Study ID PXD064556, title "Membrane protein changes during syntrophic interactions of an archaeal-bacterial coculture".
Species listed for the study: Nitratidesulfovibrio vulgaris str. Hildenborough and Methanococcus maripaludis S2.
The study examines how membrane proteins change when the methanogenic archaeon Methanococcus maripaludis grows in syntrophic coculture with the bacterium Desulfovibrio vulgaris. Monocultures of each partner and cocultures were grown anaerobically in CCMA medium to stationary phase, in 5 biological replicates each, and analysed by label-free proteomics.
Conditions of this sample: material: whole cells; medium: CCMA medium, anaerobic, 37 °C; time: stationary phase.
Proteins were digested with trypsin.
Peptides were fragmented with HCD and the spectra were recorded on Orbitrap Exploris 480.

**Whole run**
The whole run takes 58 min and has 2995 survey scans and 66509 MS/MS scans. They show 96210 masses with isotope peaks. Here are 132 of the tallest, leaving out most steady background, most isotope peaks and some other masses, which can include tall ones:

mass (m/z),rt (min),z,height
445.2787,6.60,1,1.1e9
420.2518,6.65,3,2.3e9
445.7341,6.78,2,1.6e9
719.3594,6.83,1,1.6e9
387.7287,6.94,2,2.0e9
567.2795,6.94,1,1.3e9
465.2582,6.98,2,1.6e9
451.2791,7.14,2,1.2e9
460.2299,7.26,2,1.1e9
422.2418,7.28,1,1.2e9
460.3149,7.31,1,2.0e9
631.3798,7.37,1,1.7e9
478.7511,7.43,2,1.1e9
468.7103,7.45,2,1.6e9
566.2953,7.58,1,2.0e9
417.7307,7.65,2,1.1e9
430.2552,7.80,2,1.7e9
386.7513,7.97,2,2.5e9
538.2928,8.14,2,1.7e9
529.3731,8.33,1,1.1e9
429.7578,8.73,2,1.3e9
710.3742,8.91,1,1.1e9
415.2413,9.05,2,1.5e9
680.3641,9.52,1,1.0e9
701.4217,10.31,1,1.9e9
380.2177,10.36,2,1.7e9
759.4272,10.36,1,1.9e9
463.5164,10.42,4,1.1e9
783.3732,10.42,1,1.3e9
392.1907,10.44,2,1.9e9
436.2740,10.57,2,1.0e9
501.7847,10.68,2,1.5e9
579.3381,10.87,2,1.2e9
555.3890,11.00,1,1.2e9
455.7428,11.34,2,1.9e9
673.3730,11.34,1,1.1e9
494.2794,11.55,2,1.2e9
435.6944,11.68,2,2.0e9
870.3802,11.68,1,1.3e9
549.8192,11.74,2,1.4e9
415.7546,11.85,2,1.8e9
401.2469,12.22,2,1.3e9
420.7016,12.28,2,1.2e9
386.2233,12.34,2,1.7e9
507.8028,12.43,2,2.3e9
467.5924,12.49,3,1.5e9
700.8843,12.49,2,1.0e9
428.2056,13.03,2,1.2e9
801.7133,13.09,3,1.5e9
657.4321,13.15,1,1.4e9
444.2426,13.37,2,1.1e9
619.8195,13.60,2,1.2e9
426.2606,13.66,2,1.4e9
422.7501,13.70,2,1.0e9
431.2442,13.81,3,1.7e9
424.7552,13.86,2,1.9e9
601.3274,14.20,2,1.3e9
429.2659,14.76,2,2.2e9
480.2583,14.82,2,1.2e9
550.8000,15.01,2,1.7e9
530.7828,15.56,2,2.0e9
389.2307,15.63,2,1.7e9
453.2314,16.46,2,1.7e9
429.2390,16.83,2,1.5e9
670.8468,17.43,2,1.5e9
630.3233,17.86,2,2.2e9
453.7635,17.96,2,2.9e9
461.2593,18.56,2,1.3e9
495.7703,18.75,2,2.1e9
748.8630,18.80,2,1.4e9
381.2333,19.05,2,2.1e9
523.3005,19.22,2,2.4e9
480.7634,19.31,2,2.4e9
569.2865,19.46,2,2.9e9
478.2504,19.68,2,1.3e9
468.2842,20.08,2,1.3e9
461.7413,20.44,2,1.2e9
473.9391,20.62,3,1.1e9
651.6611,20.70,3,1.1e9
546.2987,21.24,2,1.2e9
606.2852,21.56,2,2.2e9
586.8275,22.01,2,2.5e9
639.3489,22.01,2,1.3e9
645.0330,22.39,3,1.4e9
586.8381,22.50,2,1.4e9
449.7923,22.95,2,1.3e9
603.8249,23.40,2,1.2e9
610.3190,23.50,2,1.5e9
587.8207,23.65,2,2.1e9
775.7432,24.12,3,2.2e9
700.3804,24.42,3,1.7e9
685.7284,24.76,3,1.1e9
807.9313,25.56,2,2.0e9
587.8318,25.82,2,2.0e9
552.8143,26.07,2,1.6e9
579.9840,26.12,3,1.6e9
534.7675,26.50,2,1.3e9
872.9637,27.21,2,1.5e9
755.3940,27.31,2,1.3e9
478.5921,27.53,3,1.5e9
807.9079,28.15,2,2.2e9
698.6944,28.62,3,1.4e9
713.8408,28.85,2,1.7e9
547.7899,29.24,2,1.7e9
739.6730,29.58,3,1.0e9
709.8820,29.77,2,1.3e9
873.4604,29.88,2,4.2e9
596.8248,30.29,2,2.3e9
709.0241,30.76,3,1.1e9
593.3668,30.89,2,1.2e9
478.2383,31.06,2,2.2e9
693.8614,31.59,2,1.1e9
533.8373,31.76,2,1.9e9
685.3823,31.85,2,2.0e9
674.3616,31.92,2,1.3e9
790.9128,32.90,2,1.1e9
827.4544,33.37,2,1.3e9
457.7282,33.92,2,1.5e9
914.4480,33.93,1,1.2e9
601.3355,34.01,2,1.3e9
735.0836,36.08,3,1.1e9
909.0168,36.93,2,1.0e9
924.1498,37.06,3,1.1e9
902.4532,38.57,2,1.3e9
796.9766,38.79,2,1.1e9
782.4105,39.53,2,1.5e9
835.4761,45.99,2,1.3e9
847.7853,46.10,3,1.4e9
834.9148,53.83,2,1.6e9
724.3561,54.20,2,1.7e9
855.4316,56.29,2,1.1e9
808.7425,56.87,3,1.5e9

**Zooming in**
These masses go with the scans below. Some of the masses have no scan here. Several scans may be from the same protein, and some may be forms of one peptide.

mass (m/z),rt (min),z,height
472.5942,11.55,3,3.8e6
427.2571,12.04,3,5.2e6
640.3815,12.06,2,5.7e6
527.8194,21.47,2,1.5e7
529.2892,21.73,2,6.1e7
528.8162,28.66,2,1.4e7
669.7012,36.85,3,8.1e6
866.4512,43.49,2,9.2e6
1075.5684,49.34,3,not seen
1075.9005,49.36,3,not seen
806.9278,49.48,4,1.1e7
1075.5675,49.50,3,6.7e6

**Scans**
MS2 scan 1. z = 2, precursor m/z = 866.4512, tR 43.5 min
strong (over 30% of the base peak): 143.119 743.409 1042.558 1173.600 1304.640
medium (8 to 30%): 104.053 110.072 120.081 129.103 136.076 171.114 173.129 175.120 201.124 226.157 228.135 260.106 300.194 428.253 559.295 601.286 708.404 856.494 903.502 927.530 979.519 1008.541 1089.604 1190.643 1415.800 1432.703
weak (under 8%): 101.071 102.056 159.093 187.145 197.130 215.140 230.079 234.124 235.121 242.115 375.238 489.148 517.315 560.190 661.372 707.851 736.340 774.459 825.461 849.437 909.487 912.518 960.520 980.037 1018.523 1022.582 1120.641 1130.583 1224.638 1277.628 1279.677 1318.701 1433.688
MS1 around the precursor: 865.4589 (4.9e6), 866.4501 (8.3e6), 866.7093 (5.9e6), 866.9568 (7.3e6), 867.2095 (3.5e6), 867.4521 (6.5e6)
Labelled peaks: 175.120 y1, 375.238 y3, 517.315 y5, 743.409 y7, 856.494 y8, 927.530 y9, 1042.558 y10, 1173.600 y11, 1304.640 y12, 1432.703 y13, 201.124 b2, 300.194 b3, 428.253 b4, 559.295 b5, 707.851 y13-H2O^2, 173.129 a2, 228.135 internal-VQ, 260.106 internal-QM, 101.071 Q immonium, 102.056 E immonium, 104.053 M immonium
Proposed peptide: SLVQMMDALPEAASLR
Estimated probability: 0.99

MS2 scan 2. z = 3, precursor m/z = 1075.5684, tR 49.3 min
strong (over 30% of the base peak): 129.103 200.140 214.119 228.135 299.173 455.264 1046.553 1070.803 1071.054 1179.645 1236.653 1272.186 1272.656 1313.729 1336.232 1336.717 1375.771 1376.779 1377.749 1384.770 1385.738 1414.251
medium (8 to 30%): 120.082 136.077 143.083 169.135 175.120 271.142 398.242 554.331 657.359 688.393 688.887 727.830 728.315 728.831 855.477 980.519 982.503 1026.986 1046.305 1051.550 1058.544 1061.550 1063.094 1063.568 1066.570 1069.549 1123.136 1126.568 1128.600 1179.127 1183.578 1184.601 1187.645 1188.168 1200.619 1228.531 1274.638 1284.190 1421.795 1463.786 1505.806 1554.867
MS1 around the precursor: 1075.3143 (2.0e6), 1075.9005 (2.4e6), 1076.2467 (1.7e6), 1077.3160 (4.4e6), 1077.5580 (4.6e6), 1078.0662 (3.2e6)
Labelled peaks: 175.120 y1, 1313.729 y12, 657.359 y12^2, 1384.770 y13, 1554.867 y15, 1063.094 y20^2, 1128.600 y21^2, 1179.127 y22^2, 1236.653 y23^2, 1272.186 y24^2, 1385.738 y26^2, 1414.251 y27^2, 1463.786 y28^2, 228.135 b2, 299.173 b3, 398.242 b4, 455.264 b5, 554.331 b6, 1183.578 b12-H2O, 200.140 a2
Proposed peptide: NLAVGVQADTMTEVLQGIAPGEKVVVEGLMR
Estimated probability: 0.90

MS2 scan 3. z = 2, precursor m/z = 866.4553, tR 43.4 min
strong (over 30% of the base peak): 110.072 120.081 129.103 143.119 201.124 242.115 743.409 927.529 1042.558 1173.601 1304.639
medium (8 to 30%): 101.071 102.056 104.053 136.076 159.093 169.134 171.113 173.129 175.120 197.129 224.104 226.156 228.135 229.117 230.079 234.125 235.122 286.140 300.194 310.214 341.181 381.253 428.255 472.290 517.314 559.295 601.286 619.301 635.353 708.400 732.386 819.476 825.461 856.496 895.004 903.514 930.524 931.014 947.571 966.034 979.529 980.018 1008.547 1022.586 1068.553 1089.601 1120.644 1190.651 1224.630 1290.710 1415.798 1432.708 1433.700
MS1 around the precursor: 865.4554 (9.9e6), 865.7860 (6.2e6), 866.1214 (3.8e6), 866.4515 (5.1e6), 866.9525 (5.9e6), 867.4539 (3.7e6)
The same precursor as scan 1 and at about the same time. Shared peaks include scan 1's y5, y7, y8, y9, y10, y11, y12 and y13.
Labelled peaks: 175.120 y1, 517.314 y5, 743.409 y7, 856.496 y8, 927.529 y9, 1042.558 y10, 1173.601 y11, 1304.639 y12, 1432.708 y13, 201.124 b2, 300.194 b3, 428.255 b4, 559.295 b5, 173.129 a2, 101.071 Q immonium, 102.056 E immonium, 104.053 M immonium, 1433.700 y13 iso1
Proposed peptide: SLVQMMDALPEAASLR
Estimated probability: 0.90

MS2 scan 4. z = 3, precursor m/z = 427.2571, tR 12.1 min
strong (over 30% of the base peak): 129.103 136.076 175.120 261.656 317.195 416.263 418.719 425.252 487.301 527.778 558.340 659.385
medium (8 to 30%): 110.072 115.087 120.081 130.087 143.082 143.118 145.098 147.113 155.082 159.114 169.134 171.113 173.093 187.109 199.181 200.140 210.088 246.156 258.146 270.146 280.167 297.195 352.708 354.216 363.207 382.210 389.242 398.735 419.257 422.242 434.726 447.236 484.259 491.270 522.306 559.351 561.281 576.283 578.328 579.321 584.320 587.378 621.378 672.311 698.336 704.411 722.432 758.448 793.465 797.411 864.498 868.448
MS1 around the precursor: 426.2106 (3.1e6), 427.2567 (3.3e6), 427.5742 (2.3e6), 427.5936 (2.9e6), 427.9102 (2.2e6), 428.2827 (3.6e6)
Labelled peaks: 175.120 y1, 246.156 y2, 317.195 y3, 416.263 y4, 487.301 y5, 558.340 y6, 659.385 y7, 758.448 y8, 200.140 b2, 354.216 b4, 425.252 b5, 522.306 b6, 261.656 b6^2, 621.378 b7, 793.465 b9, 864.498 b10, 419.257 y9-H2O^2, 704.411 b8-H2O, 352.708 b8-H2O^2, 115.087 internal-AA-CO, 143.082 internal-AA, 143.118 internal-AV-CO, 145.098 internal-TA-CO, 155.082 internal-GP, 171.113 internal-AV, 173.093 internal-TA
Proposed peptide: AKGPAPVTAAVAAR
Estimated probability: 0.99

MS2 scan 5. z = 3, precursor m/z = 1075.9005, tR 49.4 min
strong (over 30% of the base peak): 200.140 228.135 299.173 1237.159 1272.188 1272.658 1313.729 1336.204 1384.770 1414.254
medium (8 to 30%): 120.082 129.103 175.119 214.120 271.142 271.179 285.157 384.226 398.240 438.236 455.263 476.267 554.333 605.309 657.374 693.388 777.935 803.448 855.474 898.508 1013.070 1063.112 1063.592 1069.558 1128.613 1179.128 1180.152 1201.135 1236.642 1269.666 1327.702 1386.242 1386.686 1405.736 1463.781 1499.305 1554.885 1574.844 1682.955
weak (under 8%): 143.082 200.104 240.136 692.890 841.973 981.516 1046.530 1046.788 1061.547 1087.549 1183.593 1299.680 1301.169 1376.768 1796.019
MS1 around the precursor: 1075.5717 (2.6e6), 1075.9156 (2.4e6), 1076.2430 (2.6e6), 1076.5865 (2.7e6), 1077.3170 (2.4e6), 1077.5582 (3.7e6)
Labelled peaks: 175.119 y1, 476.267 y4, 605.309 y5, 803.448 y7, 1313.729 y12, 657.374 y12^2, 1384.770 y13, 692.890 y13^2, 1554.885 y15, 777.935 y15^2, 1682.955 y16, 841.973 y16^2, 1796.019 y17, 898.508 y17^2, 1128.613 y21^2, 1179.128 y22^2, 1236.642 y23^2, 1272.188 y24^2, 1336.204 y25^2, 1414.254 y27^2, 1463.781 y28^2, 1499.305 y29^2, 228.135 b2, 299.173 b3, 398.240 b4, 455.263 b5, 554.333 b6, 1327.702 y25-NH3^2, 1405.736 y27-NH3^2, 438.236 b5-NH3, 1183.593 b12-H2O, 200.140 a2, 271.179 a3, 1069.558 prec-H2O^3, 200.104 internal-QA, 285.157 internal-GVQ, 384.226 internal-VGVQ, 693.388 y13^2 iso1
Proposed peptide: NLAVGVQADTMTEVLQGIAPGEKVVVEGLMR picked at isotope +1
Estimated probability: 0.40

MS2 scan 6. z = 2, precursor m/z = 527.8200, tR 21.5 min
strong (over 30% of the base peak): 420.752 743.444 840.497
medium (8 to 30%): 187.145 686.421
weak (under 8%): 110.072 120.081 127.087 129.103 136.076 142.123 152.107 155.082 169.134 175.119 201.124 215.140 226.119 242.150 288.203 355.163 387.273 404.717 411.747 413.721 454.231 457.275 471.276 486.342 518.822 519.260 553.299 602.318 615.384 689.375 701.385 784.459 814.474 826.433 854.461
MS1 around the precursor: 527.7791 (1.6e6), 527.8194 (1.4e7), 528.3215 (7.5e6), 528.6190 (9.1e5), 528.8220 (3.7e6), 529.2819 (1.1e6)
Labelled peaks: 175.119 y1, 288.203 y2, 387.273 y3, 486.342 y4, 615.384 y5, 686.421 y6, 743.444 y7, 840.497 y8, 420.752 y8^2, 471.276 y9^2, 215.140 b2, 411.747 y8-H2O^2, 187.145 a2, 127.087 internal-PG-CO, 155.082 internal-PG, 226.119 internal-PGA, 355.163 internal-PGAE, 454.231 internal-PGAEV, 553.299 internal-PGAEVV
Proposed peptide: LTPGAEVVIR
Estimated probability: 0.99

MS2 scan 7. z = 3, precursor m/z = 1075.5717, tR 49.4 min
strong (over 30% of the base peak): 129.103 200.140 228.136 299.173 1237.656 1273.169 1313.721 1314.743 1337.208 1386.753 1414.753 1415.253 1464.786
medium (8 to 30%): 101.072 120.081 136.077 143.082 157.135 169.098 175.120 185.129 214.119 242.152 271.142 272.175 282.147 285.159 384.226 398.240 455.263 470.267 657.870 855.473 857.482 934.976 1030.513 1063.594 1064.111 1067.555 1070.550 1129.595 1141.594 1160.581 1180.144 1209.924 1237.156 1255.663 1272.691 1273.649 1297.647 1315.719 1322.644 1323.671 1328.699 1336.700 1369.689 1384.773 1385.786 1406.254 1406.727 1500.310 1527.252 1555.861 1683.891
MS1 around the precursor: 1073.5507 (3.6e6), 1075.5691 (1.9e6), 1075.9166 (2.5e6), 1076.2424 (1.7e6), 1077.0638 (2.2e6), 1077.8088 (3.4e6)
The same precursor as scan 2 and at about the same time. Recurring here: scan 2's b2, b3, b4, b5, y1, y12 and y13.
Labelled peaks: 175.120 y1, 1313.721 y12, 1384.773 y13, 1555.861 y30^2, 228.136 b2, 299.173 b3, 398.240 b4, 455.263 b5, 282.147 b3-NH3, 200.140 a2, 242.152 internal-GIA, 285.159 internal-GVQ, 384.226 internal-VGVQ, 101.072 Q immonium
Proposed peptide: NLAVGVQADTMTEVLQGIAPGEKVVVEGLMR
Estimated probability: 0.90

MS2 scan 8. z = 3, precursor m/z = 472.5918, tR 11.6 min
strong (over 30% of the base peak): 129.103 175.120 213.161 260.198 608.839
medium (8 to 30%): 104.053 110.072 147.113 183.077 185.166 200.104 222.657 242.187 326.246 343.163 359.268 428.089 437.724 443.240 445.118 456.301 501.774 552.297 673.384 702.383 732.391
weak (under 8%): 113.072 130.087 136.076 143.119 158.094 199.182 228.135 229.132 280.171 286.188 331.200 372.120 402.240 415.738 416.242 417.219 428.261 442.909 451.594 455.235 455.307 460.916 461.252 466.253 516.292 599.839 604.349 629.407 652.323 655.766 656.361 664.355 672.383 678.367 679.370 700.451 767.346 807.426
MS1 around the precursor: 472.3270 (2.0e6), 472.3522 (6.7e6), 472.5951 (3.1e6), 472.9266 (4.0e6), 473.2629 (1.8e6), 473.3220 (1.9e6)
Labelled peaks: 175.120 y1, 222.657 y3^2, 280.171 y4^2, 437.724 y7^2, 501.774 y8^2, 552.297 y9^2, 608.839 y10^2, 200.104 b2, 158.094 y1-NH3, 599.839 y10-H2O^2, 664.355 y11-NH3^2, 183.077 b2-NH3
Proposed peptide: AQLTKAEDDLRR
Estimated probability: 0.90

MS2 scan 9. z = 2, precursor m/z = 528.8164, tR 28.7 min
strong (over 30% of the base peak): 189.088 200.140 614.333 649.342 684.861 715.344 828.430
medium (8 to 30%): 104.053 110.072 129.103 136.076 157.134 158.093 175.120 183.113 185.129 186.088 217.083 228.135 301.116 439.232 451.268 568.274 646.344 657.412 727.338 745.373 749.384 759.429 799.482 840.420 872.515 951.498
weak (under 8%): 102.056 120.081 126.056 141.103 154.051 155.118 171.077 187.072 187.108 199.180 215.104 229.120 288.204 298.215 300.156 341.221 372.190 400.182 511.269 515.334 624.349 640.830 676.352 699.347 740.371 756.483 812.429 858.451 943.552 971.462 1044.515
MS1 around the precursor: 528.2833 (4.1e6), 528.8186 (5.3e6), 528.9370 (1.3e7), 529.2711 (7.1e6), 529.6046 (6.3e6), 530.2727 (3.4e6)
Labelled peaks: 646.344 y6, 759.429 y7, 872.515 y8, 943.552 y9, 185.129 b2, 298.215 b3, 129.103 y1-H2O, 157.134 a2, 102.056 E immonium
Proposed peptide: LAIIADAIEK
Estimated probability: 0.70
Apparently also in the isolation window: SEAPRGELMYYLR [z=3] - 175.120 y1, 217.083 b2, 288.204 y2, 451.268 y3, 614.333 y4, 727.338 b7, 745.373 y5, 840.420 b8, 971.462 b9

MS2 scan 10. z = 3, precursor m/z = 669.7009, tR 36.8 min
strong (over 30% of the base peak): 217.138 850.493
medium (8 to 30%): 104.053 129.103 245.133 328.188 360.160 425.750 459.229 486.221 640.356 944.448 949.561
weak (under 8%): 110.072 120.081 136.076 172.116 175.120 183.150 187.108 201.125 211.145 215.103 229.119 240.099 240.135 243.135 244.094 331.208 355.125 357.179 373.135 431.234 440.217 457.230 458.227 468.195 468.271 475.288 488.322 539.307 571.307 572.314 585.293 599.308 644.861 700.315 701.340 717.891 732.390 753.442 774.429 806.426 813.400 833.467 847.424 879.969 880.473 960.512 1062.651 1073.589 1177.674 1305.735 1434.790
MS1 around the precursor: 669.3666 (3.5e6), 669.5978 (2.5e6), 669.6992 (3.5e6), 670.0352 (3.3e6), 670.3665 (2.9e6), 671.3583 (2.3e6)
Labelled peaks: 175.120 y1, 331.208 y3, 468.271 y4, 539.307 y5, 640.356 y6, 753.442 y7, 850.493 y8, 425.750 y8^2, 949.561 y9, 475.288 y9^2, 1062.651 y10, 1177.674 y11, 1305.735 y12, 1434.790 y13, 717.891 y13^2, 774.429 y14^2, 245.133 b2, 360.160 b3, 459.229 b4, 572.314 b5, 944.448 b8, 833.467 y8-NH3, 644.861 y12-NH3^2, 217.138 a2, 431.234 a4, 183.150 internal-PL-CO, 187.108 internal-DV-CO, 201.125 internal-LD-CO, 211.145 internal-PL, 215.103 internal-DV, 229.119 internal-LD, 243.135 internal-IE, 244.094 internal-QD, 328.188 internal-LDV, 355.125 internal-EQD-H2O, 357.179 internal-QDI, 373.135 internal-EQD, 457.230 internal-DVIE, 486.221 internal-IEQD, 104.053 M immonium, 110.072 H immonium
Proposed peptide: MLDVIEQDIVPLTAHGVR picked at isotope +1
Estimated probability: 0.99

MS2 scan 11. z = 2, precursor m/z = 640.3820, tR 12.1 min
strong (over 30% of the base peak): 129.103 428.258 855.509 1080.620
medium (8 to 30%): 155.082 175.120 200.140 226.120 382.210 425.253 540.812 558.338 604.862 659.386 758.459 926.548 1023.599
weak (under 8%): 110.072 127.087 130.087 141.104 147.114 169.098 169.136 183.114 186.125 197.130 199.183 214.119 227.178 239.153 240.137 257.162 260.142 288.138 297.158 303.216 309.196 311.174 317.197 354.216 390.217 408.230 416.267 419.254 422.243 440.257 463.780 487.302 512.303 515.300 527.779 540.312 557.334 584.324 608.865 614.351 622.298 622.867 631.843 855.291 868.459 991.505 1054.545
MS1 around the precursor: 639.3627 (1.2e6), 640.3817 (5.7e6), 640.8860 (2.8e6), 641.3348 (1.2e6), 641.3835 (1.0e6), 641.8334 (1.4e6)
The same neutral mass as scan 4, in a different charge state and at about the same time. Recurring here: scan 4's b5, y1, y3, y4, y5, y6, y7 and y8.
Labelled peaks: 175.120 y1, 317.197 y3, 416.267 y4, 487.302 y5, 558.338 y6, 659.386 y7, 758.459 y8, 855.509 y9, 428.258 y9^2, 926.548 y10, 463.780 y10^2, 1023.599 y11, 512.303 y11^2, 1080.620 y12, 540.812 y12^2, 604.862 y13^2, 200.140 b2, 257.162 b3, 354.216 b4, 425.253 b5, 419.254 y9-H2O^2, 183.114 b2-NH3, 239.153 b3-H2O, 240.137 b3-NH3, 408.230 b5-NH3, 127.087 internal-GP-CO, 141.104 internal-PA-CO, 155.082 internal-GP, 169.098 internal-PA, 169.136 internal-PV-CO, 186.125 internal-KG, 197.130 internal-PV, 226.120 internal-GPA
Proposed peptide: AKGPAPVTAAVAAR
Estimated probability: 0.99

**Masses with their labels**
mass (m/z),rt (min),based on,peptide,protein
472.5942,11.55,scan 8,AQLTKAEDDLRR,"Efflux transporter, RND family, MFP subunit (Q72EY1)"
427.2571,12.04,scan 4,AKGPAPVTAAVAAR,"Efflux transporter, RND family, MFP subunit (Q72EY1)"
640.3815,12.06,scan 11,AKGPAPVTAAVAAR,"Efflux transporter, RND family, MFP subunit (Q72EY1)"
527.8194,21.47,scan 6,LTPGAEVVIR,"Efflux transporter, RND family, MFP subunit (Q72EY1)"
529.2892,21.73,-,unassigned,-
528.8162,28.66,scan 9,LAIIADAIEK (uncertain),"Methyl-accepting chemotaxis protein (Q72F70), if the peptide is right"
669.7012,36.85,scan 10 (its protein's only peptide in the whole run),MLDVIEQDIVPLTAHGVR picked at isotope +1,Cytidine/deoxycytidylate deaminase domain protein (Q72FZ7) (rests on one peptide)
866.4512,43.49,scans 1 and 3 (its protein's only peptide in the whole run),SLVQMMDALPEAASLR,Cytidine/deoxycytidylate deaminase domain protein (Q72FZ7) (rests on one peptide)
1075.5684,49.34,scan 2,NLAVGVQADTMTEVLQGIAPGEKVVVEGLMR,"Efflux transporter, RND family, MFP subunit (Q72EY1)"
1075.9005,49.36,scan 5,NLAVGVQADTMTEVLQGIAPGEKVVVEGLMR picked at isotope +1 (only a guess),"Efflux transporter, RND family, MFP subunit (Q72EY1), if the peptide is right"
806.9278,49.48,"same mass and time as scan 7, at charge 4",NLAVGVQADTMTEVLQGIAPGEKVVVEGLMR,"Efflux transporter, RND family, MFP subunit (Q72EY1)"
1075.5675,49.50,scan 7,NLAVGVQADTMTEVLQGIAPGEKVVVEGLMR,"Efflux transporter, RND family, MFP subunit (Q72EY1)"

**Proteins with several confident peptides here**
- Scans 1, 3 and 10: 2 peptides of Cytidine/deoxycytidylate deaminase domain protein (DVU_0066, Q72FZ7, Nitratidesulfovibrio vulgaris). These scans cover residues 10-27 and 147-162 of its 189 residues.
- Scans 2, 4, 6, 7, 8 and 11: 4 peptides of Efflux transporter, RND family, MFP subunit (DVU_0437, Q72EY1, Nitratidesulfovibrio vulgaris). These scans cover residues 74-87, 157-168 and 365-405 of its 486 residues. Scan 5 may belong here too.